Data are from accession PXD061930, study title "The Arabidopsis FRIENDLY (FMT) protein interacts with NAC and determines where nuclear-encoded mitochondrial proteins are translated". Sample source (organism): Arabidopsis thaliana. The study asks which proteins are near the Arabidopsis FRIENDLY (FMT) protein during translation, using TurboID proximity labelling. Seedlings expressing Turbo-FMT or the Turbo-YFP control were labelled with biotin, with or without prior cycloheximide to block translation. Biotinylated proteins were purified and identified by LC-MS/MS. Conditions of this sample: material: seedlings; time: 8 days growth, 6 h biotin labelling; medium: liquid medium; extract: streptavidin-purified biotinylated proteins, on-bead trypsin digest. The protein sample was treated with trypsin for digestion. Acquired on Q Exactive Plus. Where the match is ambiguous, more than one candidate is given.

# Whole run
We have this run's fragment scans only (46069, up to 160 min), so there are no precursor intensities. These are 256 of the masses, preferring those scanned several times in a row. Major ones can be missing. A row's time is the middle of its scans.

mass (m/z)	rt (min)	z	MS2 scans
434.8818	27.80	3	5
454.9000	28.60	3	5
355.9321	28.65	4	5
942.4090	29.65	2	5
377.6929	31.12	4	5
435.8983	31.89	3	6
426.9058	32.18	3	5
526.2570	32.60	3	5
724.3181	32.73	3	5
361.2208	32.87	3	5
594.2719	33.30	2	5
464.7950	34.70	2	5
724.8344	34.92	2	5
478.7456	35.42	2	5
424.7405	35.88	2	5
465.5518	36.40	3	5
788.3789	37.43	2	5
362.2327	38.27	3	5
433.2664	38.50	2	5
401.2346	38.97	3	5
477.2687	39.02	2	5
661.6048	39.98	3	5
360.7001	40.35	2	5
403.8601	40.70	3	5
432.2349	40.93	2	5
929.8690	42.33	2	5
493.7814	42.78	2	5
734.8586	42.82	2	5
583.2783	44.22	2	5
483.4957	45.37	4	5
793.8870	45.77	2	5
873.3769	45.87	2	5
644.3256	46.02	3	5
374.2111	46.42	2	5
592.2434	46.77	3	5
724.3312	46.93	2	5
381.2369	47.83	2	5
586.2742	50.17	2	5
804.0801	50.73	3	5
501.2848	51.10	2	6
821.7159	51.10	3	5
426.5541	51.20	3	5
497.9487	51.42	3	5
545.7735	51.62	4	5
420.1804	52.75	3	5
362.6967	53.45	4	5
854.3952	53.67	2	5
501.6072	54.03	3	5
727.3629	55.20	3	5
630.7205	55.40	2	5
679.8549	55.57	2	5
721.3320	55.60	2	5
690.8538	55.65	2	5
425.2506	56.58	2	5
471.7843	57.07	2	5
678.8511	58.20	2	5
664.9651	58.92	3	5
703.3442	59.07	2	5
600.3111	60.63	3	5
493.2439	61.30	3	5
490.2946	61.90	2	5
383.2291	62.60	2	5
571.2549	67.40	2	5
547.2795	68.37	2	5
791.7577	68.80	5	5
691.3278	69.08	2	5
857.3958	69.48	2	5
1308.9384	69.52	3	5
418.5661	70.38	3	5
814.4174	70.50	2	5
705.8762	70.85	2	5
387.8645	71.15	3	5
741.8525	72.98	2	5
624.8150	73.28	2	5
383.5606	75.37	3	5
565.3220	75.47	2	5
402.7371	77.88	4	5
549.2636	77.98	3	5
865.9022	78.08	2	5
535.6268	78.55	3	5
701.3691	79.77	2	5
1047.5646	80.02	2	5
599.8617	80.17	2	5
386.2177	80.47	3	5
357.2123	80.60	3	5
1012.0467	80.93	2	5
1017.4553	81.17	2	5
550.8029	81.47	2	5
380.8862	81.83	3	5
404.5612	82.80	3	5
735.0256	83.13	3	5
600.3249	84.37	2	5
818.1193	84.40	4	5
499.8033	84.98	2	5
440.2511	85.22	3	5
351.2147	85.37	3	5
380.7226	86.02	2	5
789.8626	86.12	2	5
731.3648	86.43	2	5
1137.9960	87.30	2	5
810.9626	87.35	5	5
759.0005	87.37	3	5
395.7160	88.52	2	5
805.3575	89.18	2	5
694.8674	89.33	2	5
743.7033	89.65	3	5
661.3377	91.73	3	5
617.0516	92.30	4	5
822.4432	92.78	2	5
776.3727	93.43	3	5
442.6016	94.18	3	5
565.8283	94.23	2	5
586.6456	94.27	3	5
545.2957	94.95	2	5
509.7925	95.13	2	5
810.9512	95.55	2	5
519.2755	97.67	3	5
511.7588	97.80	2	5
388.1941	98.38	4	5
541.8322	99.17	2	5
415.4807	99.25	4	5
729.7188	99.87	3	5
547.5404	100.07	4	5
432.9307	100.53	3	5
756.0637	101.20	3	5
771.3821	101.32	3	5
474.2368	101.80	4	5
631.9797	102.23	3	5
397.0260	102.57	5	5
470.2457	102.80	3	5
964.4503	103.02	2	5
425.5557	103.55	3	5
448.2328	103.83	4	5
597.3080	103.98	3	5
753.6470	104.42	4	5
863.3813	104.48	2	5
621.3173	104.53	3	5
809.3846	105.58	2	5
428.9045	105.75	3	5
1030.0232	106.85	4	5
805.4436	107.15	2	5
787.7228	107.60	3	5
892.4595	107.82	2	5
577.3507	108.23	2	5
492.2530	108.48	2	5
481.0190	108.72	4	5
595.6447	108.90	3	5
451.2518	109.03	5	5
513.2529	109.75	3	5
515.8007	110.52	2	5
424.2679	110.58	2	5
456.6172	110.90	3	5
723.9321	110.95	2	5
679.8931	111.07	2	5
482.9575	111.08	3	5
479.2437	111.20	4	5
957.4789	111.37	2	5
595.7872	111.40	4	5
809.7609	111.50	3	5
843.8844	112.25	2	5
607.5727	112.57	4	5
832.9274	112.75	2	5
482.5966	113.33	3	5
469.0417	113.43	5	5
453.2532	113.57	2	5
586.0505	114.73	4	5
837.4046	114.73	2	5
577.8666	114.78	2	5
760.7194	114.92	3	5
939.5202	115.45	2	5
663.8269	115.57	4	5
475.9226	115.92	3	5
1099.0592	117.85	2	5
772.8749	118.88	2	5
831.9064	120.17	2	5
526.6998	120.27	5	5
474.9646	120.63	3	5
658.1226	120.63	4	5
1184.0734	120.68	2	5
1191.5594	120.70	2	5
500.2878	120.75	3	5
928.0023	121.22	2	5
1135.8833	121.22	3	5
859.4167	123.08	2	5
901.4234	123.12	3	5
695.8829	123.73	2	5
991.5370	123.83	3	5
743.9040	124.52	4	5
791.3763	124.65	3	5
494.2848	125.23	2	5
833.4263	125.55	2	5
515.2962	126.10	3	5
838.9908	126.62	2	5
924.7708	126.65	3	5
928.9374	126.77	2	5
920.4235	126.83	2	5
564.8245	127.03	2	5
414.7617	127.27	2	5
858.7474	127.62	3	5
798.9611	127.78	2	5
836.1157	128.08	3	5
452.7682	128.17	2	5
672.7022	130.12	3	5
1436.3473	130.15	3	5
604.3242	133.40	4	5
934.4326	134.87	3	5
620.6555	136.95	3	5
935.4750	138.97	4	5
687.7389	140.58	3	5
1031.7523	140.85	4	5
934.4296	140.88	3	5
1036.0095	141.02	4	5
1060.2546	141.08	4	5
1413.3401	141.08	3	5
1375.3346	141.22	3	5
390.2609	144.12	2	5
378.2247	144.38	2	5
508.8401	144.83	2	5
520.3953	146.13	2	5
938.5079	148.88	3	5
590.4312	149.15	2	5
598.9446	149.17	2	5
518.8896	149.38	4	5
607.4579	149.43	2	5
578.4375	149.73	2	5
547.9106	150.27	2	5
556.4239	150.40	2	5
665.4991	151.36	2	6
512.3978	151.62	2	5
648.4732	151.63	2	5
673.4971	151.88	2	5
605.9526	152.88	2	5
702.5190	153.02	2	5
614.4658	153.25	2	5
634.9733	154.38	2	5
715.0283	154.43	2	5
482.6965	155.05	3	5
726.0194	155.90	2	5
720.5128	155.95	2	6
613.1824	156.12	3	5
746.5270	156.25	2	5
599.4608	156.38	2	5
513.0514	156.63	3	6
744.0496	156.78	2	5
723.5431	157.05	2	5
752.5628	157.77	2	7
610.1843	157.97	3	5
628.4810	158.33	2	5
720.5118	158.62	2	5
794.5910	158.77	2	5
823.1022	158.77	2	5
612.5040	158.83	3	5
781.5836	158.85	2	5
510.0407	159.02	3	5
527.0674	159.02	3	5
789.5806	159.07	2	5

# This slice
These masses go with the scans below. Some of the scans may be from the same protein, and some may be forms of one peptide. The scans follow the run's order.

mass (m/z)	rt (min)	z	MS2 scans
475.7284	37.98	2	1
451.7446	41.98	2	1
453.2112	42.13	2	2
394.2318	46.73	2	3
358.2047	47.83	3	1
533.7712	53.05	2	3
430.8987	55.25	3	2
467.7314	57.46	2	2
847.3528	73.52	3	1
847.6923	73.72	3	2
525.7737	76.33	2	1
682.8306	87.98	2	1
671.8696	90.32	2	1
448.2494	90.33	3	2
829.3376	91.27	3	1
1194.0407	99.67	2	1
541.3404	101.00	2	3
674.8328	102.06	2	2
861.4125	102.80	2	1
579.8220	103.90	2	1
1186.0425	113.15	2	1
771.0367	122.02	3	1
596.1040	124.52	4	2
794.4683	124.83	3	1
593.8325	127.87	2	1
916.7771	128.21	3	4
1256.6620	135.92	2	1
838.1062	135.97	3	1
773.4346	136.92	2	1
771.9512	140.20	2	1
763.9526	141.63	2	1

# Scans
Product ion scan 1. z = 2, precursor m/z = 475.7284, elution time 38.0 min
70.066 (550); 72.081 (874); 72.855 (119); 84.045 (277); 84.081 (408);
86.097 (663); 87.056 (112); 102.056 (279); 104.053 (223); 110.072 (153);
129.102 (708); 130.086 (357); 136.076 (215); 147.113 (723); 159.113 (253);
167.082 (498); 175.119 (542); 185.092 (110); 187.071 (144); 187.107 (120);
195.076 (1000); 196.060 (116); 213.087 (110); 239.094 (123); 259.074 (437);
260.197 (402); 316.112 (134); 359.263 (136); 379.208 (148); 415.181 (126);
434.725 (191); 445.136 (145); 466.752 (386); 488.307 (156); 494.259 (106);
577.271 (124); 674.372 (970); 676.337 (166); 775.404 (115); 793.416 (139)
Fragment ions: y1 at 147.113; y2 at 260.197; y3 at 359.263; y4 at 488.307; y6 at 674.372; y1-H2O at 129.102; y1-NH3 at 130.086; b2-CH4SO at 213.087; b2-H2O at 259.074; b4-H2O at 445.136; a1 at 102.056; internal-GE at 187.071; internal-GEE at 316.112; internal-GEEV at 415.181; imm V at 72.081; imm E-H2O at 84.045; imm K-NH3 at 84.081; imm L/I at 86.097; imm M at 104.053
Peptide: EM(ox)GEEVLK [very strong, 99%]
Protein: 3-isopropylmalate dehydrogenase 1, chloroplastic (IMDH1, Q9FMT1) (or a close relative)

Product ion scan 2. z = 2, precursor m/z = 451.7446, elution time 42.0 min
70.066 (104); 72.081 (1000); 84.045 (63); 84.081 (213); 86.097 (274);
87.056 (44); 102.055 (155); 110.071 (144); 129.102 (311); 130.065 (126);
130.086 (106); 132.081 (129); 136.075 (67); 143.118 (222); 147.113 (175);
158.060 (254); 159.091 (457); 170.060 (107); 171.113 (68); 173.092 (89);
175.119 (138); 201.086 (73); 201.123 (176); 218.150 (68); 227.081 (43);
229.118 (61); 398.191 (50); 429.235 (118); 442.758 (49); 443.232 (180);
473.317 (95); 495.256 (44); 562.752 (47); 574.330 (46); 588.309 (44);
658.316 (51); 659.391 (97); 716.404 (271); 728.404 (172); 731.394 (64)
Fragment ions: y1 at 147.113; y4 at 473.317; y6 at 659.391; y7 at 716.404; y1-H2O at 129.102; y1-NH3 at 130.086; prec-NH3^2 at 443.232; imm E-H2O at 84.045; imm K-NH3 at 84.081; imm L/I at 86.097; imm E at 102.055; imm W at 159.091
Peptide: WGGEGLRK [very strong, 99%]
Protein: Sucrose-phosphate synthase 1 (SPS1, Q94BT0)

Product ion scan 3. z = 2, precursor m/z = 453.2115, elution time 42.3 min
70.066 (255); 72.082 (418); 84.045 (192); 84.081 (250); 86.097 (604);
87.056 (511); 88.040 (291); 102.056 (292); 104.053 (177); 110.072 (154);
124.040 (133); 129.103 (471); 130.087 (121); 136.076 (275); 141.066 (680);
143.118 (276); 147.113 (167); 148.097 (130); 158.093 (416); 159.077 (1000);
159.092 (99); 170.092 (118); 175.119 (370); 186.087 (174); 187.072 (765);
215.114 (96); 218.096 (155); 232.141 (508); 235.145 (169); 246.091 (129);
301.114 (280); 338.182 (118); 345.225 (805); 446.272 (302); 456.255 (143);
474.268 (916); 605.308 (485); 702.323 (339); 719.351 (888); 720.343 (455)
Fragment ions: y1 at 175.119; y2 at 232.141; y3 at 345.225; y4 at 474.268; y5 at 605.308; y6 at 719.351; b2 at 187.072; b3 at 301.114; y1-NH3 at 158.093; y2-NH3 at 215.114; y4-H2O at 456.255; y6-NH3 at 702.323; a2 at 159.077; internal-NM-CO at 218.096; internal-NM at 246.091; imm E-H2O at 84.045; imm L/I at 86.097; imm N at 87.056; imm E at 102.056; imm M at 104.053
Peptide: GENMELGR [very strong, 99%]
Protein: Sucrose-phosphate synthase 1 (SPS1, Q94BT0) (or a close relative)

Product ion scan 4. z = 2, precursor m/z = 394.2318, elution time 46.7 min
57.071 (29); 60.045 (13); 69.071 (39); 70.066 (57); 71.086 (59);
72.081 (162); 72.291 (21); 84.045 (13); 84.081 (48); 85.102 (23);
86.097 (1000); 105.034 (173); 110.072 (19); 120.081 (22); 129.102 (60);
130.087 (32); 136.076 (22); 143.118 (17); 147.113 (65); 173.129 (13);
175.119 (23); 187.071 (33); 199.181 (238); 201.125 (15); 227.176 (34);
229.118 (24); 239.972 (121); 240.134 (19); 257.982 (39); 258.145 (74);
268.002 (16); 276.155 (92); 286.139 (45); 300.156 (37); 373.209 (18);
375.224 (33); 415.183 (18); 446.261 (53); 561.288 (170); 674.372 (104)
Fragment ions: y1 at 147.113; y2 at 276.155; y3 at 375.224; y4 at 446.261; y5 at 561.288; y6 at 674.372; b2 at 227.176; y1-H2O at 129.102; y1-NH3 at 130.087; y2-H2O at 258.145; a2 at 199.181; internal-DA at 187.071; internal-LD-CO at 201.125; internal-LD at 229.118; internal-DAV at 286.139; internal-LDA at 300.156; internal-DAVE at 415.183; imm V at 72.081; imm E-H2O at 84.045; imm K-NH3 at 84.081; imm L/I at 86.097
Peptide: ILDAVEK [very strong, 98%]
Protein: Sucrose-phosphate synthase 1 (SPS1, Q94BT0) (or a close relative)

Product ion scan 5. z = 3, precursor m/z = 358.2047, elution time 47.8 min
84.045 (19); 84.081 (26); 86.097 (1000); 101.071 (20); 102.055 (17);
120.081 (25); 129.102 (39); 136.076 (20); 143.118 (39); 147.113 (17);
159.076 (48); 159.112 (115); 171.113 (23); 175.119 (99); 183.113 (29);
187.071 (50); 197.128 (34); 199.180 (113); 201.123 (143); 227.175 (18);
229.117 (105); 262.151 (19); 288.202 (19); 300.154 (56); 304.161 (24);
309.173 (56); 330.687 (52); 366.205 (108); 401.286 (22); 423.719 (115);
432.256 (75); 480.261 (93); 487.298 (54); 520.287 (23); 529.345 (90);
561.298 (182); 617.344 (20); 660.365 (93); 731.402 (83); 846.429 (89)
Relative to scan 4, the neutral mass is about 285.14 Da heavier. The peaks in common include that scan's b2. Moved by the same mass: that scan's y1 to 432.256 (y3 here), y2 to 561.298 (y4 here), y3 to 660.365 (y5 here), y4 to 731.402 (y6 here), y5 to 846.429 (y7 here).
Fragment ions: y1 at 175.119; y2 at 304.161; y3 at 432.256; y4 at 561.298; y5 at 660.365; y5^2 at 330.687; y6 at 731.402; y6^2 at 366.205; y7 at 846.429; y7^2 at 423.719; y8^2 at 480.261; b2 at 227.175; a2 at 199.180; internal-AV-CO at 143.118; internal-DA-CO at 159.076; internal-AV at 171.113; internal-DA at 187.071; internal-LD-CO at 201.123; internal-LD at 229.117; internal-LDA at 300.154; imm E-H2O at 84.045; imm K-NH3 at 84.081; imm L/I at 86.097; imm E at 102.055
Peptide: ILDAVEKER [very strong, 99%]
Protein: Sucrose-phosphate synthase 1 (SPS1, Q94BT0)

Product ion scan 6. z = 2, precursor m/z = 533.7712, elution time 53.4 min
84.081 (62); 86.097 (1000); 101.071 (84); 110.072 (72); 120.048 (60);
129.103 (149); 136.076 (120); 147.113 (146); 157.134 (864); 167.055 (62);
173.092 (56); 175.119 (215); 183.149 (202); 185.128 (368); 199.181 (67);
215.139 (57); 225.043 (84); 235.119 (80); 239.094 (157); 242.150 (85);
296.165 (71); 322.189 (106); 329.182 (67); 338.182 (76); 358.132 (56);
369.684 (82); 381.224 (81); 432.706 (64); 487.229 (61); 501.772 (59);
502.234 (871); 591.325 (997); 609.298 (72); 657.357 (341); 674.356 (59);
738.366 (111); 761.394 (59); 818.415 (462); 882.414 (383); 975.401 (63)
Fragment ions: y1 at 175.119; y2 at 338.182; y5 at 591.325; y5^2 at 296.165; y6 at 738.366; y6^2 at 369.684; y8 at 882.414; b2 at 185.128; b3 at 242.150; b4 at 329.182; y7-CH4SO at 761.394; y8-CH4SO at 818.415; y8-H2O^2 at 432.706; a2 at 157.134; prec-CH4SO^2 at 501.772; imm L/I at 86.097; imm Y at 136.076
Peptide: ALGSM(ox)PGVYR [very strong, 99%]
Protein: Sucrose-phosphate synthase 1 (SPS1, Q94BT0) (or a close relative)

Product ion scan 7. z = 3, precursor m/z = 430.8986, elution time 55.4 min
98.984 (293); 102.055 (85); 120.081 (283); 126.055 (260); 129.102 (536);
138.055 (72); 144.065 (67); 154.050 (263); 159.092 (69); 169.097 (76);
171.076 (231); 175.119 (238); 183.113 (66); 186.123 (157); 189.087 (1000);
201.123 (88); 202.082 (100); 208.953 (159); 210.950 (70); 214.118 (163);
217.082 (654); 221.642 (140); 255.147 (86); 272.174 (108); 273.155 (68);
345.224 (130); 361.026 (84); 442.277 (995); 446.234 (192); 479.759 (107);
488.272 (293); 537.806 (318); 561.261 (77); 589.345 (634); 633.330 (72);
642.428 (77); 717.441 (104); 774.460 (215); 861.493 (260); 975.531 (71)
Fragment ions: y1 at 175.119; y3 at 345.224; y4 at 442.277; y4^2 at 221.642; y5 at 589.345; y6 at 717.441; y7 at 774.460; y8 at 861.493; y9 at 975.531; y9^2 at 488.272; y10^2 at 537.806; b2 at 217.082; y9-NH3^2 at 479.759; a2 at 189.087; internal-PA at 169.097; internal-GK at 186.123; internal-NS at 202.082; internal-VN at 214.118; internal-SGK-H2O at 255.147; internal-SGK at 273.155; imm E at 102.055; imm F at 120.081
Peptide: SEVNSGKFPAVR [very strong, 99%]
Protein: Sucrose-phosphate synthase 1 (SPS1, Q94BT0)

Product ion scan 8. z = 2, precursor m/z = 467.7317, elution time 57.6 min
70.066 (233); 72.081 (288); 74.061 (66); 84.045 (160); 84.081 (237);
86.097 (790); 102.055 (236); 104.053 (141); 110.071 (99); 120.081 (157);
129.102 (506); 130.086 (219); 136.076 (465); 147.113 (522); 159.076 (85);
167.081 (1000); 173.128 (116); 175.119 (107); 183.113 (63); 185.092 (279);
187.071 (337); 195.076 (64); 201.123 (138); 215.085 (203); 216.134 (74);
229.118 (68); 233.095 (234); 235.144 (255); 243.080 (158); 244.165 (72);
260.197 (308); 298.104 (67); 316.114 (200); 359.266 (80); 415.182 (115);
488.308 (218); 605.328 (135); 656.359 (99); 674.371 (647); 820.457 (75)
Against scan 1, the neutral mass is about 15.99 Da lighter. Recurring here: that scan's y1, y2, y3, y4 and y6.
Fragment ions: y1 at 147.113; y2 at 260.197; y3 at 359.266; y4 at 488.308; y6 at 674.371; y1-H2O at 129.102; y1-NH3 at 130.086; y6-H2O at 656.359; b2-H2O at 243.080; a1 at 102.055; a2 at 233.095; internal-GE-CO at 159.076; internal-GE at 187.071; internal-EV-CO at 201.123; internal-EV at 229.118; internal-GEE-H2O at 298.104; internal-GEE at 316.114; internal-GEEV at 415.182; imm V at 72.081; imm E-H2O at 84.045; imm K-NH3 at 84.081; imm L/I at 86.097; imm M at 104.053
Peptide: EMGEEVLK [very strong, 99%]
Protein: 3-isopropylmalate dehydrogenase 1, chloroplastic (IMDH1, Q9FMT1) (or a close relative)

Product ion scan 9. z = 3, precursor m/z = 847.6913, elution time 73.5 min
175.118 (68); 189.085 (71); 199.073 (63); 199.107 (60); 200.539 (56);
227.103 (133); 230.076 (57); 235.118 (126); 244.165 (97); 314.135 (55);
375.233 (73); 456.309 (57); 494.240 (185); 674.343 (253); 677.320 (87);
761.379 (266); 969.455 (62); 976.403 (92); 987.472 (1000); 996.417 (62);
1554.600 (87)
Fragment ions: y1 at 175.118; y3 at 375.233; y6 at 674.343; y7 at 761.379; y9 at 987.472; y9^2 at 494.240; b2 at 235.118; b5 at 677.320; y9-H2O at 969.455; internal-EP-CO at 199.107; internal-EP at 227.103; internal-DN at 230.076; internal-SEP at 314.135
Peptide: HPQWQSDDGGDNSEPESPSDSLR isolated at M+1 [strong, 90%]
Protein: Sucrose-phosphate synthase 1 (SPS1, Q94BT0)

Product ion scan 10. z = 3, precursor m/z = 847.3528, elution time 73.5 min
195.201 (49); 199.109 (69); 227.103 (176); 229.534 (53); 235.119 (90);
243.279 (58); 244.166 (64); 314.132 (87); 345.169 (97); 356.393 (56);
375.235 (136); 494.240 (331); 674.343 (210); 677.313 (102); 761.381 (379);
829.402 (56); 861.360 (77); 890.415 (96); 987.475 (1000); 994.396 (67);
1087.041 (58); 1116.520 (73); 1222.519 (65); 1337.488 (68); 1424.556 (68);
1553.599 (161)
Fragment ions: y3 at 375.235; y6 at 674.343; y7 at 761.381; y8 at 890.415; y9 at 987.475; y9^2 at 494.240; y10 at 1116.520; b2 at 235.119; b5 at 677.313; b8 at 994.396; b12 at 1337.488; b13 at 1424.556; b14 at 1553.599; b3-H2O at 345.169; b7-H2O at 861.360; internal-EP-CO at 199.109; internal-EP at 227.103; internal-SEP at 314.132
Peptide: HPQWQSDDGGDNSEPESPSDSLR [strong, 90%]
Protein: Sucrose-phosphate synthase 1 (SPS1, Q94BT0)

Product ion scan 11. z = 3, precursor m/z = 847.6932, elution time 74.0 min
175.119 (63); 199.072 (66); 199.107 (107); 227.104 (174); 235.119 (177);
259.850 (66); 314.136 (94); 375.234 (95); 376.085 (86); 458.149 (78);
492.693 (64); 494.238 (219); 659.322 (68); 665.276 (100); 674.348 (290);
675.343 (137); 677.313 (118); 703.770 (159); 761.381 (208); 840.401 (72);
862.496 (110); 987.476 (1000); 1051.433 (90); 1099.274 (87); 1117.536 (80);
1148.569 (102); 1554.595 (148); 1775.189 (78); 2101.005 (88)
Fragment ions: y1 at 175.119; y3 at 375.234; y6 at 674.348; y7 at 761.381; y9 at 987.476; y9^2 at 494.238; b2 at 235.119; b5 at 677.313; b9 at 1051.433; b13-H2O^2 at 703.770; internal-EP-CO at 199.107; internal-EP at 227.104; internal-SEP at 314.136
Peptide: HPQWQSDDGGDNSEPESPSDSLR isolated at M+1 [strong, 90%]
Protein: Sucrose-phosphate synthase 1 (SPS1, Q94BT0)

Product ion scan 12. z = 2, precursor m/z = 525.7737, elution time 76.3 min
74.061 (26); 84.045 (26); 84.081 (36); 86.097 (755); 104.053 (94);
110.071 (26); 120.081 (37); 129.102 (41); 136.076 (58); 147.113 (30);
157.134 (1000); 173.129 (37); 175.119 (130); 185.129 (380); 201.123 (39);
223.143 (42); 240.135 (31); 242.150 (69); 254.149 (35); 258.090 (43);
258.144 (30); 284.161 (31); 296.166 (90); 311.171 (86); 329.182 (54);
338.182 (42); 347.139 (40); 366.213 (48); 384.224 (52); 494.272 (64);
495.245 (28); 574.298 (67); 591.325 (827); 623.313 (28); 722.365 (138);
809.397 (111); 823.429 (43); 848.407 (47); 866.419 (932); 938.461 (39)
Compared with scan 6, the neutral mass is about 16.00 Da lighter. Recurring here: that scan's b2, b3, b4, y1, y2, y5 and y5^2. Shifted by that mass: scan 6's y6 to 722.365, y8 to 866.419.
Fragment ions: y1 at 175.119; y2 at 338.182; y4 at 494.272; y5 at 591.325; y5^2 at 296.166; y6 at 722.365; y7 at 809.397; y8 at 866.419; b2 at 185.129; b3 at 242.150; b4 at 329.182; y5-NH3 at 574.298; y8-H2O at 848.407; b4-H2O at 311.171; a2 at 157.134; internal-LGS-H2O at 240.135; internal-PGV at 254.149; internal-LGS at 258.144; imm L/I at 86.097; imm M at 104.053; imm Y at 136.076
Peptide: ALGSMPGVYR [very strong, 99%]
Protein: Sucrose-phosphate synthase 1 (SPS1, Q94BT0) (or a close relative)

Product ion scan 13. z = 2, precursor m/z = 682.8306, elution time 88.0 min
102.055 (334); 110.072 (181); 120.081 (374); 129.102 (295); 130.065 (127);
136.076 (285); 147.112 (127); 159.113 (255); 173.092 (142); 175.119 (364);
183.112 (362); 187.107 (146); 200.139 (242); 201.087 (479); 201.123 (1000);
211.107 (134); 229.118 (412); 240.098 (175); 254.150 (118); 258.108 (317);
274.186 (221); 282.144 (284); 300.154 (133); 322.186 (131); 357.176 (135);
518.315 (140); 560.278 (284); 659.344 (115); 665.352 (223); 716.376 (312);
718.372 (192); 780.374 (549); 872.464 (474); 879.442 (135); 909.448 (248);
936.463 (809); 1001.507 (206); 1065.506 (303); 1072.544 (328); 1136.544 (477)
Fragment ions: y1 at 175.119; y2 at 274.186; y4 at 518.315; y5 at 665.352; y6 at 780.374; y7 at 879.442; y8 at 936.463; y9 at 1065.506; y10 at 1136.544; b2 at 229.118; b3 at 300.154; y6-CH4SO at 716.376; y8-CH4SO at 872.464; y9-CH4SO at 1001.507; y10-CH4SO at 1072.544; b2-H2O at 211.107; b3-H2O at 282.144; a1 at 102.055; a2 at 201.123; internal-AE-CO at 173.092; internal-AE at 201.087; internal-AEG-H2O at 240.098; internal-AEG at 258.108; internal-VAEG at 357.176
Peptide: EVAEGVDM(ox)MIVR [strong, 90%]; or EVAEGVDMM(ox)IVR [very weak, 10%]
Protein: 3-isopropylmalate dehydrogenase 1, chloroplastic (IMDH1, Q9FMT1)

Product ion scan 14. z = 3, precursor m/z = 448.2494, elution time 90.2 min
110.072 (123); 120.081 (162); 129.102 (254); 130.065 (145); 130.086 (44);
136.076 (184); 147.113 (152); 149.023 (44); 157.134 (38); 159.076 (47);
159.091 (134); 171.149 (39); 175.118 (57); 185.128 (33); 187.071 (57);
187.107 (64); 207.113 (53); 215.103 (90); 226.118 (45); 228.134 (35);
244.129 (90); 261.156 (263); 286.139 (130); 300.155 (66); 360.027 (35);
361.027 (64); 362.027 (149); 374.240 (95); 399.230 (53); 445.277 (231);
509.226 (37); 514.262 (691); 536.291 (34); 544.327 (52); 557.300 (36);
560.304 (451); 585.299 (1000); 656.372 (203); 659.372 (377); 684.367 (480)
Fragment ions: y1 at 147.113; y2 at 261.156; y3 at 374.240; y4 at 445.277; y5 at 560.304; y6 at 659.372; b4 at 514.262; b5 at 585.299; b6 at 684.367; y1-H2O at 129.102; y1-NH3 at 130.086; y2-NH3 at 244.129; a6 at 656.372; internal-AL-CO at 157.134; internal-DA-CO at 159.076; internal-AL at 185.128; internal-DA at 187.071; internal-VD-CO at 187.107; internal-VD at 215.103; internal-LN at 228.134; internal-DAV at 286.139; internal-DAL at 300.155
Peptide: RIEDAVVDALNK [very strong, 99%]
Protein: 3-isopropylmalate dehydrogenase 1, chloroplastic (IMDH1, Q9FMT1)

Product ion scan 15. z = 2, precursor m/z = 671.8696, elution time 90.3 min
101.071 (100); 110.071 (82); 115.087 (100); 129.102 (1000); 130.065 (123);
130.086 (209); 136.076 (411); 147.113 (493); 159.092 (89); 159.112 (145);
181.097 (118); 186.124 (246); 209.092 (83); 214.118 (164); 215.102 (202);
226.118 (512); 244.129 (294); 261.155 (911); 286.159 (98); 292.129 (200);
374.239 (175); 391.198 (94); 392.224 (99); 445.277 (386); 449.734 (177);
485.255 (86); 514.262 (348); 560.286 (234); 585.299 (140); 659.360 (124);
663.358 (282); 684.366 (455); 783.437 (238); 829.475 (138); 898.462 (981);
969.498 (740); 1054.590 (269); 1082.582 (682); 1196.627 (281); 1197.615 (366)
Same neutral mass as scan 14, at another charge and at about the same time. Recurring here: scan 14's b4, b5, b6, y1, y2, y3 and y4.
Fragment ions: y1 at 147.113; y2 at 261.155; y3 at 374.239; y4 at 445.277; y8 at 829.475; b4 at 514.262; b5 at 585.299; b6 at 684.366; b7 at 783.437; b7^2 at 392.224; b8 at 898.462; b8^2 at 449.734; b9 at 969.498; b9^2 at 485.255; b10 at 1082.582; b11 at 1196.627; y1-H2O at 129.102; y1-NH3 at 130.086; y2-NH3 at 244.129; a10 at 1054.590; prec-NH3^2 at 663.358; internal-VD at 215.102
Peptide: RIEDAVVDALNK [very strong, 99%]
Protein: 3-isopropylmalate dehydrogenase 1, chloroplastic (IMDH1, Q9FMT1)

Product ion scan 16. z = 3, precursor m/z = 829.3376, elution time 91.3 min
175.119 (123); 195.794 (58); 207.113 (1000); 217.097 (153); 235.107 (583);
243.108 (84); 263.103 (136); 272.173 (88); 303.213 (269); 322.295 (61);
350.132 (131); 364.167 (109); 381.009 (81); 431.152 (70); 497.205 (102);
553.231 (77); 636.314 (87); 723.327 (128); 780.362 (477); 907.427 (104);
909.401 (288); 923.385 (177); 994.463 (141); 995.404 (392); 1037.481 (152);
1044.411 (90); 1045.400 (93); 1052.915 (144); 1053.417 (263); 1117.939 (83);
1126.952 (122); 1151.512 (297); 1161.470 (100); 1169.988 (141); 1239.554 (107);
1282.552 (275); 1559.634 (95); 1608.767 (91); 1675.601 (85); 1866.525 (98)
Fragment ions: y2 at 303.213; y5 at 636.314; y7 at 780.362; y8 at 909.401; y9 at 1037.481; y10 at 1151.512; y11 at 1282.552; y13 at 1559.634; y16^2 at 923.385; y18^2 at 995.404; y19^2 at 1052.915; y21^2 at 1169.988; b2 at 235.107; b4 at 497.205; y19-NH3^2 at 1044.411; y20-NH3^2 at 1117.939; y21-NH3^2 at 1161.470; b2-H2O at 217.097; b3-H2O at 364.167; a2 at 207.113; internal-NQ at 243.108; internal-FD at 263.103; internal-SFD at 350.132; y19^2 isotope at 1053.417
Peptide: FSFDGSGNDNYMNQEGSSMDRK [very strong, 99%]
Protein: Sucrose-phosphate synthase 1 (SPS1, Q94BT0)

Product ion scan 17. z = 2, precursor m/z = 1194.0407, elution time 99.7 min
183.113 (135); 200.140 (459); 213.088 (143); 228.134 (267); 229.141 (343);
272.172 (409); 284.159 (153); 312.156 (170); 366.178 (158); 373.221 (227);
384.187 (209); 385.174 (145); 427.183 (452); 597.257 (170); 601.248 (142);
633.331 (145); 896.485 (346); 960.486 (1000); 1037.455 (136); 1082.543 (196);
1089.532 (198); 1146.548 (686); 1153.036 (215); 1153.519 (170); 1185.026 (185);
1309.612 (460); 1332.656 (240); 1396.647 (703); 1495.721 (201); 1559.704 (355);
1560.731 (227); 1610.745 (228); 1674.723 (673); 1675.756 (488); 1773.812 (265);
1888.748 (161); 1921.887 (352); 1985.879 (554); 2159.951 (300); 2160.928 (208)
Fragment ions: y2 at 272.172; y3 at 373.221; y5 at 633.331; y8 at 960.486; y9 at 1089.532; y10 at 1146.548; y11 at 1309.612; y12 at 1396.647; y13 at 1559.704; y14 at 1674.723; y15 at 1773.812; y17 at 1985.879; y19 at 2159.951; b2 at 228.134; y8-CH4SO at 896.485; y10-CH4SO at 1082.543; y14-CH4SO at 1610.745; y17-CH4SO at 1921.887; b4-H2O at 384.187; b4-NH3 at 385.174; b6-NH3 at 597.257; a2 at 200.140; prec-H2O^2 at 1185.026; internal-PD at 213.088; internal-PDV at 312.156; internal-PDVD at 427.183
Peptide: QVSSPDVDYSYGEPTEM(ox)LTPR [very strong, 99%]
Protein: Sucrose-phosphate synthase 1 (SPS1, Q94BT0)

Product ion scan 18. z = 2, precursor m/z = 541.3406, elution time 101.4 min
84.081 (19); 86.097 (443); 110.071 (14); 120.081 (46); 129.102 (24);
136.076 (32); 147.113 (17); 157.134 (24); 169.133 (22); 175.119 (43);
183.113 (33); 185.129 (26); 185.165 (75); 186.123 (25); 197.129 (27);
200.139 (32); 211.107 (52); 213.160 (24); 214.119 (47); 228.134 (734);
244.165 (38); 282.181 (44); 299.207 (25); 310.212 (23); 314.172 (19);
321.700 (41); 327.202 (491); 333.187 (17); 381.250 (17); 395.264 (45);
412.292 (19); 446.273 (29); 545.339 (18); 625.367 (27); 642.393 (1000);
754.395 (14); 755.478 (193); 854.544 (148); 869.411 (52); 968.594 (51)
Fragment ions: y1 at 175.119; y3 at 333.187; y4 at 446.273; y5 at 545.339; y6 at 642.393; y6^2 at 321.700; y7 at 755.478; y8 at 854.544; y9 at 968.594; b2 at 228.134; b3 at 327.202; y6-NH3 at 625.367; b2-NH3 at 211.107; a2 at 200.139; a3 at 299.207; internal-LA-CO at 157.134; internal-PV-CO at 169.133; internal-LA at 185.129; internal-VI-CO at 185.165; internal-NV-CO at 186.123; internal-PV at 197.129; internal-VI at 213.160; internal-NV at 214.119; internal-VIP at 310.212; internal-PVLA at 381.250; imm L/I at 86.097
Peptide: INVIPVLASR [moderate, 65%]; or LNVIPVLASR [very weak, 30%]
Protein: Sucrose-phosphate synthase 1 (SPS1, Q94BT0) (or a close relative)

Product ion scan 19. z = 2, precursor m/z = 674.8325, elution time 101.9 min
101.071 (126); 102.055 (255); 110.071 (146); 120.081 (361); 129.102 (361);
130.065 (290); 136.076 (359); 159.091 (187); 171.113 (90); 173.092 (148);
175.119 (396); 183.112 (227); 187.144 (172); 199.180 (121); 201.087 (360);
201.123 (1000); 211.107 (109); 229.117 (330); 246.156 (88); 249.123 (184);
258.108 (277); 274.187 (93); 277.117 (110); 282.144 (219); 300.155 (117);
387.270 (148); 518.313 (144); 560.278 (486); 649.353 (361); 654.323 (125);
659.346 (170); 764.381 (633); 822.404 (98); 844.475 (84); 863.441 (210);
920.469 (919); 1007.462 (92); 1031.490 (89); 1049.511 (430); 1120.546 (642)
Compared with scan 13, the neutral mass is about 16.00 Da lighter. Recurring here: scan 13's b2, b3, y1, y2 and y4. Shifted by that mass: scan 13's y5 to 649.353, y6 to 764.381, y7 to 863.441, y8 to 920.469, y9 to 1049.511.
Fragment ions: y1 at 175.119; y2 at 274.187; y3 at 387.270; y4 at 518.313; y5 at 649.353; y6 at 764.381; y7 at 863.441; y8 at 920.469; y9 at 1049.511; y10 at 1120.546; b2 at 229.117; b3 at 300.155; y9-H2O at 1031.490; b2-H2O at 211.107; b3-H2O at 282.144; a1 at 102.055; a2 at 201.123; internal-VA at 171.113; internal-AE-CO at 173.092; internal-AE at 201.087; internal-AEG at 258.108
Peptide: EVAEGVDMMIVR [very strong, 99%]
Protein: 3-isopropylmalate dehydrogenase 1, chloroplastic (IMDH1, Q9FMT1)

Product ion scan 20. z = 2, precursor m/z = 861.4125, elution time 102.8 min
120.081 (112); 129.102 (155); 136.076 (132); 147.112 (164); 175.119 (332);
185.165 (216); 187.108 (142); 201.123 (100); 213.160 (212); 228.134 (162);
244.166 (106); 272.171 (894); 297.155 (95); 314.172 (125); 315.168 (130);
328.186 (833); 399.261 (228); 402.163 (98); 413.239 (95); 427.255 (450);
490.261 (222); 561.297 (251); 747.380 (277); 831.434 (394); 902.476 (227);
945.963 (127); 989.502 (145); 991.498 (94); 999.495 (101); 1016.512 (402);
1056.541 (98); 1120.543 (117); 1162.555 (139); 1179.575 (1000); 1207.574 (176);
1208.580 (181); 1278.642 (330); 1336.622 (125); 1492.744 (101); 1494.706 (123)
Fragment ions: y1 at 147.112; y4 at 490.261; y5 at 561.297; y6 at 747.380; y8 at 989.502; y9 at 1120.543; y10 at 1207.574; y11 at 1336.622; b2 at 228.134; b3 at 315.168; y1-H2O at 129.102; b3-H2O at 297.155; internal-NSAE at 402.163; y10 isotope at 1208.580
Peptide: INSAESMELWASQQK [very strong, 99%]
Protein: Sucrose-phosphate synthase 1 (SPS1, Q94BT0)

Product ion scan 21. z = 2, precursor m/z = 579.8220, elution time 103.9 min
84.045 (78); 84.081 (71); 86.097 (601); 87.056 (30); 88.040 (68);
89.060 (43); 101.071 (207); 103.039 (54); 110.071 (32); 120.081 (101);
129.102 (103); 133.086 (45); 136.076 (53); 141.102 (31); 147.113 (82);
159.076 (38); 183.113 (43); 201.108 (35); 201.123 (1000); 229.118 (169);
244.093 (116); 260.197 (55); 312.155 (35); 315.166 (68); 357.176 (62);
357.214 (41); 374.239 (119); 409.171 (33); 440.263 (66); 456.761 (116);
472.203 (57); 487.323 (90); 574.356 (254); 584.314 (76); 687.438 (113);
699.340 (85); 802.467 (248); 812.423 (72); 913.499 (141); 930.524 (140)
Fragment ions: y1 at 147.113; y2 at 260.197; y3 at 374.239; y4 at 487.323; y5 at 574.356; y6 at 687.438; y7 at 802.467; y8 at 930.524; b2 at 229.118; b3 at 357.176; b4 at 472.203; y1-H2O at 129.102; y3-NH3 at 357.214; y8-NH3 at 913.499; y8-H2O^2 at 456.761; a1 at 88.040; a2 at 201.123; internal-QD at 244.093; internal-SLN at 315.166; imm Q-NH3 at 84.045; imm K-NH3 at 84.081; imm L/I at 86.097; imm N at 87.056; imm Q at 101.071
Peptide: DIQDISLNLK [very strong, 99%]
Protein: Sucrose-phosphate synthase 1 (SPS1, Q94BT0)
Looks chimeric with: DLKLENTLLDGSPAPR, charge 3, m/z 580.32; its peaks: y4 at 440.263; y6 at 584.314; y7 at 699.340; y8 at 812.423

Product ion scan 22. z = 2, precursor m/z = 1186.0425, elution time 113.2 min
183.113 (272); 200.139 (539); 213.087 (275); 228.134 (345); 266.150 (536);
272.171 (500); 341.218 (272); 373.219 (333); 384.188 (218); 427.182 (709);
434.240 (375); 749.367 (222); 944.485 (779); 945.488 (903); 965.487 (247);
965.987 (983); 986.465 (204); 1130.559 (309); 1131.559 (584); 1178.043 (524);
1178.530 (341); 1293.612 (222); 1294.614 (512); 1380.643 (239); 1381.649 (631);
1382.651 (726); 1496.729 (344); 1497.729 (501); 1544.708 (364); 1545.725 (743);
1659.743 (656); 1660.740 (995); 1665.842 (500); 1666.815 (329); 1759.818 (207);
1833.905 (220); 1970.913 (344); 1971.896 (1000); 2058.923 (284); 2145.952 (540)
Compared with scan 17, the neutral mass is about 16.00 Da lighter. Recurring here: that scan's b2, y2 and y3. Shifted by that mass: scan 17's y8 to 944.485, y10 to 1130.559, y11 to 1293.612, y12 to 1380.643.
Fragment ions: y2 at 272.171; y3 at 373.219; y8 at 944.485; y10 at 1130.559; y11 at 1293.612; y12 at 1380.643; b2 at 228.134; b4-H2O at 384.188; a2 at 200.139; y8 isotope at 945.488
Peptide: QVSSPDVDYSYGEPTEMLTPR [strong, 90%]
Protein: Sucrose-phosphate synthase 1 (SPS1, Q94BT0)

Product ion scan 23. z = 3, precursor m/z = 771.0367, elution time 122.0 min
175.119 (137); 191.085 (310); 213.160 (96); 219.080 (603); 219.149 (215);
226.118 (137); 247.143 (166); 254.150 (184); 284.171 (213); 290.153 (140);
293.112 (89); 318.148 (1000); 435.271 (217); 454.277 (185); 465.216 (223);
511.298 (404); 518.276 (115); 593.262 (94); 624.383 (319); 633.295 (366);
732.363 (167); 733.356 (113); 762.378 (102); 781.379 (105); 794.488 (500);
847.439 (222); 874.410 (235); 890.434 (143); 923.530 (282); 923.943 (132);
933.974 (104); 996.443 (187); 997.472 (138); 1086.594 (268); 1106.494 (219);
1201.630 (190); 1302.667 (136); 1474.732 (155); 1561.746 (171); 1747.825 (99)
Fragment ions: y2 at 284.171; y4 at 454.277; y5 at 511.298; y6 at 624.383; y8 at 794.488; y9 at 923.530; y10 at 1086.594; y11 at 1201.630; y12 at 1302.667; y15 at 1561.746; y15^2 at 781.379; y17 at 1747.825; y17^2 at 874.410; y18^2 at 923.943; y19^2 at 997.472; b2 at 219.080; b3 at 318.148; b4 at 465.216; b3-CH4SO at 254.150; a2 at 191.085; a3 at 290.153; internal-VF-CO at 219.149; internal-VF at 247.143; internal-YE at 293.112
Peptide: M(ox)AVFVGESGDTDYEGLLGGLHK [very strong, 99%]
Protein: Sucrose-phosphate synthase 1 (SPS1, Q94BT0)

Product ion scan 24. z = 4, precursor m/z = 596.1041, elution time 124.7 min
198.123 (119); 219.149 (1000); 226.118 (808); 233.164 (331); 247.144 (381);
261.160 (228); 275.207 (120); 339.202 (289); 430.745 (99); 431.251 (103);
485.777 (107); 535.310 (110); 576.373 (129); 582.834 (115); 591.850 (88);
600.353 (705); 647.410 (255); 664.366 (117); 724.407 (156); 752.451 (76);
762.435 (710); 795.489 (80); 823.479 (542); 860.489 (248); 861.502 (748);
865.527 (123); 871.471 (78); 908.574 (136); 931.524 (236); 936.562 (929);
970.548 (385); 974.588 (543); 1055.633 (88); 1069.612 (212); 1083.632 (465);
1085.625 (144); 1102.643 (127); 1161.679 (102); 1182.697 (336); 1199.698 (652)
Fragment ions: y2 at 275.207; y5 at 576.373; y6 at 647.410; y7 at 762.435; y8 at 861.502; y8^2 at 431.251; y9 at 974.588; y10 at 1102.643; y11 at 1199.698; y11^2 at 600.353; b2 at 247.144; b9 at 970.548; b9^2 at 485.777; b10 at 1069.612; b10^2 at 535.310; b11 at 1182.697; b11^2 at 591.850; y10-NH3 at 1085.625; a2 at 219.149; internal-PQ-CO at 198.123; internal-PQ at 226.118; internal-LPQ at 339.202
Peptide: VFANLRPATVLPQLVDASTLKK [very strong, 99%]
Protein: 3-isopropylmalate dehydrogenase 1, chloroplastic (IMDH1, Q9FMT1) (or a close relative)

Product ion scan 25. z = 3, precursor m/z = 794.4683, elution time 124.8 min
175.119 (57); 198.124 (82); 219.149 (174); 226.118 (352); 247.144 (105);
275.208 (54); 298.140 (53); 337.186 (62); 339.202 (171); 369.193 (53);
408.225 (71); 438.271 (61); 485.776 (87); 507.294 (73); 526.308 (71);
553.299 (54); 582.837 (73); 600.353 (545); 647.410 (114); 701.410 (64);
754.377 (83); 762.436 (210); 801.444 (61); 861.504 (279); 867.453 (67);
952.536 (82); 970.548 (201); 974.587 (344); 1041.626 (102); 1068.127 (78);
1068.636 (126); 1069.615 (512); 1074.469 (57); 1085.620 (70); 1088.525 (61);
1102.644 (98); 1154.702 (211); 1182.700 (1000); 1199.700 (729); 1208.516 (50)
The same neutral mass as scan 24, at another charge and at about the same time. Recurring here: scan 24's y2, y6, y7, y8, y9, y10, y11 and y11^2.
Fragment ions: y2 at 275.208; y6 at 647.410; y7 at 762.436; y8 at 861.504; y9 at 974.587; y10 at 1102.644; y11 at 1199.700; y11^2 at 600.353; y20^2 at 1068.127; b2 at 247.144; b6 at 701.410; b9 at 970.548; b9^2 at 485.776; b10 at 1069.615; b11 at 1182.700; y10-NH3 at 1085.620; b9-H2O at 952.536; b10-H2O^2 at 526.308; a2 at 219.149; a10 at 1041.626; a11 at 1154.702; internal-PQ-CO at 198.124; internal-PQ at 226.118; internal-LPQ at 339.202; internal-VLPQ at 438.271; internal-PQLVD at 553.299; y20^2 isotope at 1068.636
Peptide: VFANLRPATVLPQLVDASTLKK [very strong, 99%]
Protein: 3-isopropylmalate dehydrogenase 1, chloroplastic (IMDH1, Q9FMT1) (or a close relative)

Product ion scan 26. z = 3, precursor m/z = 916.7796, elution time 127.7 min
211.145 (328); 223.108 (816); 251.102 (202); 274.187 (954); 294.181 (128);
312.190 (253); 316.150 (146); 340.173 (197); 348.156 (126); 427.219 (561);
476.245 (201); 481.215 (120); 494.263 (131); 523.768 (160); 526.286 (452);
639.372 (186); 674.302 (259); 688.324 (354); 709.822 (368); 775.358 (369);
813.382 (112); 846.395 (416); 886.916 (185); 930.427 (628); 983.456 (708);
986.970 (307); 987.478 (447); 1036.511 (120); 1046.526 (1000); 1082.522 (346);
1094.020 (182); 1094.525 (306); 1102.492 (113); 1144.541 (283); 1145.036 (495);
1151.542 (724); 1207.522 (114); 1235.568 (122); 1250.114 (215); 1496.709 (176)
Fragment ions: y2 at 274.187; y4 at 476.245; y6 at 688.324; y7 at 775.358; y8 at 846.395; y9 at 983.456; y10 at 1082.522; y14 at 1496.709; y15^2 at 813.382; y16^2 at 886.916; y17^2 at 930.427; y18^2 at 986.970; y19^2 at 1036.511; y20^2 at 1094.020; y21^2 at 1144.541; b2 at 251.102; b3 at 348.156; b18^2 at 987.478; a2 at 223.108; internal-PL at 211.145; internal-PLT-H2O at 294.181; internal-PLT at 312.190; internal-TDV at 316.150; internal-PLTD at 427.219; internal-PLTDV at 526.286; internal-PLTDVI at 639.372; y20^2 isotope at 1094.525; y21^2 isotope at 1145.036
Peptide: SYPLTDVISFESNNVVHASPDSDVR [very strong, 99%]
Protein: Sucrose-phosphate synthase 1 (SPS1, Q94BT0)

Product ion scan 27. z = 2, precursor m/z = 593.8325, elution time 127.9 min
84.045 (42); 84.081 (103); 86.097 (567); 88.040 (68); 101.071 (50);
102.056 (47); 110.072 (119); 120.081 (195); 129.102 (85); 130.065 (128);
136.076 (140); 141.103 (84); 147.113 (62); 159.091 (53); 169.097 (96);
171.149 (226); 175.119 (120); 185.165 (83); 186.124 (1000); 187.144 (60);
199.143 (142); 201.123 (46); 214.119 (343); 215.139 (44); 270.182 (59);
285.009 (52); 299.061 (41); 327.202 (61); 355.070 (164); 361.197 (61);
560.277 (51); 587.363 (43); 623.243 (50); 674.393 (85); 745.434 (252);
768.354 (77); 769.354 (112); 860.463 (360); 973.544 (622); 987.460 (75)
Fragment ions: y1 at 175.119; y2 at 361.197; y4 at 587.363; y5 at 674.393; y6 at 745.434; y7 at 860.463; y8 at 973.544; b2 at 214.119; b3 at 327.202; a2 at 186.124; internal-SI at 201.123; imm L/I at 86.097; imm D at 88.040; imm W at 159.091
Peptide: NVLDASILWR [very strong, 99%]
Protein: 3-isopropylmalate dehydrogenase 1, chloroplastic (IMDH1, Q9FMT1) (or a close relative)

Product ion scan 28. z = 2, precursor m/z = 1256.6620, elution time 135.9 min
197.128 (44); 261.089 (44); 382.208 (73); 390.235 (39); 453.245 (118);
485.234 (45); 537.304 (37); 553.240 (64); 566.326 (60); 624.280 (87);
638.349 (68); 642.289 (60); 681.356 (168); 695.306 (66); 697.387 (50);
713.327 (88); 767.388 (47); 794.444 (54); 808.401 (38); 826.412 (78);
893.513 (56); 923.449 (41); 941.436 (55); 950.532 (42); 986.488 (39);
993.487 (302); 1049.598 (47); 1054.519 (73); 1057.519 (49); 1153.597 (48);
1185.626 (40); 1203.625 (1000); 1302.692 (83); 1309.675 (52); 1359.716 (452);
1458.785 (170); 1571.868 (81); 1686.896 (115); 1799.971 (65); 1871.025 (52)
Fragment ions: y4 at 390.235; y5 at 537.304; y6 at 638.349; y7 at 767.388; y9 at 993.487; y11 at 1203.625; y12 at 1302.692; y13 at 1359.716; y14 at 1458.785; y15 at 1571.868; y16 at 1686.896; y17 at 1799.971; y18 at 1871.025; b2 at 261.089; b7 at 642.289; b8 at 713.327; b9 at 826.412; b10 at 941.436; b11 at 1054.519; b12 at 1153.597; b14 at 1309.675; y11-H2O at 1185.626; b6-H2O at 553.240; b7-H2O at 624.280; b9-H2O at 808.401; internal-PV at 197.128; internal-PVGGA at 382.208; internal-PVGGAA at 453.245
Peptide: EMPVGGAALDLVGVPLPEETFTAAK [strong, 90%]
Protein: 3-isopropylmalate dehydrogenase 1, chloroplastic (IMDH1, Q9FMT1)

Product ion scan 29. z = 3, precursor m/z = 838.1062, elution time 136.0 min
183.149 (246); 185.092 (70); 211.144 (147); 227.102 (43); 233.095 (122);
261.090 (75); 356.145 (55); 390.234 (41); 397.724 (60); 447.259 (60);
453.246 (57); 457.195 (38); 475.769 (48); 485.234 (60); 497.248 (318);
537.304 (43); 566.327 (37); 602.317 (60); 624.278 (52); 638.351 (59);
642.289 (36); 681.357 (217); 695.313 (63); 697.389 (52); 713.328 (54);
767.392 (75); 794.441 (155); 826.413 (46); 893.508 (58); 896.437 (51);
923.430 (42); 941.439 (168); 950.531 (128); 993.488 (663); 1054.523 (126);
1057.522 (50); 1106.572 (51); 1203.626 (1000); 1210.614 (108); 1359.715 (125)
Same neutral mass as scan 28, at another charge and at about the same time. Shared peaks include that scan's b11, y4, y5, y6, y7, y9, y11 and y13.
Fragment ions: y4 at 390.234; y5 at 537.304; y6 at 638.351; y7 at 767.392; y8 at 896.437; y9 at 993.488; y9^2 at 497.248; y10 at 1106.572; y11 at 1203.626; y11^2 at 602.317; y13 at 1359.715; b2 at 261.090; b7 at 642.289; b8 at 713.328; b9 at 826.413; b10 at 941.439; b11 at 1054.523; b13 at 1210.614; b7-H2O at 624.278; b8-H2O at 695.313; b10-H2O at 923.430; a2 at 233.095; internal-PL-CO at 183.149; internal-PL at 211.144; internal-PE at 227.102; internal-PEE at 356.145; internal-PVGGAA at 453.246; internal-PEET at 457.195
Peptide: EMPVGGAALDLVGVPLPEETFTAAK [very strong, 99%]
Protein: 3-isopropylmalate dehydrogenase 1, chloroplastic (IMDH1, Q9FMT1)

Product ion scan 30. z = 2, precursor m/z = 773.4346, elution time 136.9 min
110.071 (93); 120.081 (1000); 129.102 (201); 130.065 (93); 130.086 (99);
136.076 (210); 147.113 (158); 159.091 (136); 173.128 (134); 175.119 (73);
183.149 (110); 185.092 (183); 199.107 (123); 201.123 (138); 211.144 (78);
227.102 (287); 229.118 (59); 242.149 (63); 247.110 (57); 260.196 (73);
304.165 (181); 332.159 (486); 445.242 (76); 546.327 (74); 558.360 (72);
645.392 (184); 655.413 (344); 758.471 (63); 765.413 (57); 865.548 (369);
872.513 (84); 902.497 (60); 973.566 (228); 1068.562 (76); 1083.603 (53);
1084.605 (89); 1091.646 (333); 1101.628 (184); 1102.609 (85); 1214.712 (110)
Fragment ions: y1 at 147.113; y2 at 260.196; y5 at 558.360; y6 at 645.392; y7 at 758.471; y8 at 872.513; y9 at 973.566; y10 at 1101.628; y11 at 1214.712; b2 at 185.092; b3 at 332.159; b4 at 445.242; y1-H2O at 129.102; y1-NH3 at 130.086; y10-NH3 at 1084.605; a3 at 304.165; internal-IS-CO at 173.128; internal-IS at 201.123; internal-LQ at 242.149; imm F at 120.081
Peptide: (ac)-AAFLQTNISLNAIK [very strong, 99%]
Protein: 3-isopropylmalate dehydrogenase 1, chloroplastic (IMDH1, Q9FMT1)

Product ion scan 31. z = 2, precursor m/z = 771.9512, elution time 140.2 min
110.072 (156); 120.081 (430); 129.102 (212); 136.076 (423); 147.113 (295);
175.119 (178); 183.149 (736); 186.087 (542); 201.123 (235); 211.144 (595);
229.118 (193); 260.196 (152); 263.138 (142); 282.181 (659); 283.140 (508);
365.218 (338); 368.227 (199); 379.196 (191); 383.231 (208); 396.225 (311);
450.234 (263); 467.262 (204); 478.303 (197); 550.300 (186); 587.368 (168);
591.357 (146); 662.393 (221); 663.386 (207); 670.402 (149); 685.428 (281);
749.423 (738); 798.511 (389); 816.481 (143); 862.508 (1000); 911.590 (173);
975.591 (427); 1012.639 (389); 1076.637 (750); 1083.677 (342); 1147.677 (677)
Fragment ions: y1 at 147.113; y2 at 260.196; y5 at 591.357; y6 at 662.393; y7 at 749.423; y8 at 862.508; y9 at 975.591; y10 at 1076.637; y11 at 1147.677; b2 at 186.087; b3 at 283.140; b4 at 396.225; b5 at 467.262; y1-H2O at 129.102; y7-CH4SO at 685.428; y8-CH4SO at 798.511; y9-CH4SO at 911.590; y10-CH4SO at 1012.639; y11-CH4SO at 1083.677; y13-H2O^2 at 670.402; b4-NH3 at 379.196; b5-NH3 at 450.234; b6-H2O at 550.300; b7-H2O at 663.386; a4 at 368.227; internal-PL-CO at 183.149; internal-LS at 201.123; internal-PL at 211.144; internal-PLA at 282.181; internal-PLAT at 383.231
Peptide: ANPLATILSAAM(ox)LLK [very strong, 99%]
Protein: 3-isopropylmalate dehydrogenase 1, chloroplastic (IMDH1, Q9FMT1) (or a close relative)

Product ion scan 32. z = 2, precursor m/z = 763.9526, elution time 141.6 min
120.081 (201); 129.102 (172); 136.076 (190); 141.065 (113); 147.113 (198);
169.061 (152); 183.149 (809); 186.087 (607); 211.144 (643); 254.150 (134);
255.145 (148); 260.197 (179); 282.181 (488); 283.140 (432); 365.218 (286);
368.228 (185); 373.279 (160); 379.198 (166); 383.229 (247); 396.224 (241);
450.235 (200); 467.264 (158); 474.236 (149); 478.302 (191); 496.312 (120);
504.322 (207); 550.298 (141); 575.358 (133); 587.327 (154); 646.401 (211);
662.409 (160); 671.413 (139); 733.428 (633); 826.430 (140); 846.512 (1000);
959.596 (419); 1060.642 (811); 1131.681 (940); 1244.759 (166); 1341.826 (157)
Relative to scan 31, this peptide measures about 16.00 Da lighter. Recurring here: scan 31's b2, b3, b4, b5, y1 and y2. Shifted by that mass: scan 31's y5 to 575.358, y6 to 646.401, y7 to 733.428, y8 to 846.512, y9 to 959.596.
Fragment ions: y1 at 147.113; y2 at 260.197; y3 at 373.279; y4 at 504.322; y5 at 575.358; y6 at 646.401; y7 at 733.428; y8 at 846.512; y9 at 959.596; y10 at 1060.642; y11 at 1131.681; y12 at 1244.759; y13 at 1341.826; y13^2 at 671.413; b2 at 186.087; b3 at 283.140; b4 at 396.224; b5 at 467.264; y1-H2O at 129.102; y13-H2O^2 at 662.409; b2-NH3 at 169.061; b4-NH3 at 379.198; b5-NH3 at 450.235; b6-H2O at 550.298; a3 at 255.145; a4 at 368.228; internal-PL-CO at 183.149; internal-PL at 211.144; internal-PLA at 282.181; internal-PLAT at 383.229; internal-PLATI at 496.312
Peptide: ANPLATILSAAMLLK [very strong, 99%]
Protein: 3-isopropylmalate dehydrogenase 1, chloroplastic (IMDH1, Q9FMT1) (or a close relative)

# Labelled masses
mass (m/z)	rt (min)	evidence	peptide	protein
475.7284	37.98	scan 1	EM(ox)GEEVLK	IMDH1 (or a close relative)
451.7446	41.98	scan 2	WGGEGLRK	SPS1
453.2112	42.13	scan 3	GENMELGR	SPS1 (or a close relative)
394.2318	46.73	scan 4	ILDAVEK	SPS1 (or a close relative)
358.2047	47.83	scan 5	ILDAVEKER	SPS1
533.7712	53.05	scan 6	ALGSM(ox)PGVYR	SPS1 (or a close relative)
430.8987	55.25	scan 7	SEVNSGKFPAVR	SPS1
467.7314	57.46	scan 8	EMGEEVLK	IMDH1 (or a close relative)
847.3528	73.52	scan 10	HPQWQSDDGGDNSEPESPSDSLR	SPS1
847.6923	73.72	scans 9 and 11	HPQWQSDDGGDNSEPESPSDSLR isolated at M+1	SPS1
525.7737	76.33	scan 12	ALGSMPGVYR	SPS1 (or a close relative)
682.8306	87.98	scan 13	EVAEGVDM(ox)MIVR (site uncertain)	IMDH1
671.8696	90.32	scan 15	RIEDAVVDALNK	IMDH1
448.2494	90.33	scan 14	RIEDAVVDALNK	IMDH1
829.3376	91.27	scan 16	FSFDGSGNDNYMNQEGSSMDRK	SPS1
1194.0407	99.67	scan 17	QVSSPDVDYSYGEPTEM(ox)LTPR	SPS1
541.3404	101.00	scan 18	INVIPVLASR (I or L uncertain)	SPS1 (or a close relative)
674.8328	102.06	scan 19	EVAEGVDMMIVR	IMDH1
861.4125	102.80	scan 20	INSAESMELWASQQK	SPS1
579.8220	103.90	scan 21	DIQDISLNLK	SPS1
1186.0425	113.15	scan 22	QVSSPDVDYSYGEPTEMLTPR	SPS1
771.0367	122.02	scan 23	M(ox)AVFVGESGDTDYEGLLGGLHK	SPS1
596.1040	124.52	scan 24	VFANLRPATVLPQLVDASTLKK	IMDH1 (or a close relative)
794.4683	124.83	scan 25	VFANLRPATVLPQLVDASTLKK	IMDH1 (or a close relative)
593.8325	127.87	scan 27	NVLDASILWR	IMDH1 (or a close relative)
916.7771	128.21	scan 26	SYPLTDVISFESNNVVHASPDSDVR	SPS1
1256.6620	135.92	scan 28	EMPVGGAALDLVGVPLPEETFTAAK	IMDH1
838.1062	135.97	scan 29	EMPVGGAALDLVGVPLPEETFTAAK	IMDH1
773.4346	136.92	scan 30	(ac)-AAFLQTNISLNAIK	IMDH1
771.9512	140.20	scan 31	ANPLATILSAAM(ox)LLK	IMDH1 (or a close relative)
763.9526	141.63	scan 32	ANPLATILSAAMLLK	IMDH1 (or a close relative)

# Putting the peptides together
- Scans 1, 8, 13, 14, 15, 19, 24, 25, 27, 28, 29, 30, 31 and 32: 8 peptides of 3-isopropylmalate dehydrogenase 1, chloroplastic (IMDH1, Q9FMT1). These scans cover residues 2-15, 84-108, 145-178, 238-247, 337-351, 362-373 and 392-399 of its 409 residues. 4 of the peptides could also come from a close relative.
- Scans 2, 3, 4, 5, 6, 7, 9, 10, 11, 12, 16, 17, 18, 20, 21, 22, 23 and 26: 14 peptides of Sucrose-phosphate synthase 1 (SPS1, Q94BT0). These scans cover residues 150-164, 181-188, 205-214, 221-241, 672-726, 751-762, 787-795, 864-871, 942-951, 969-990 and 1008-1032 of its 1043 residues. 4 of the peptides could also come from a close relative.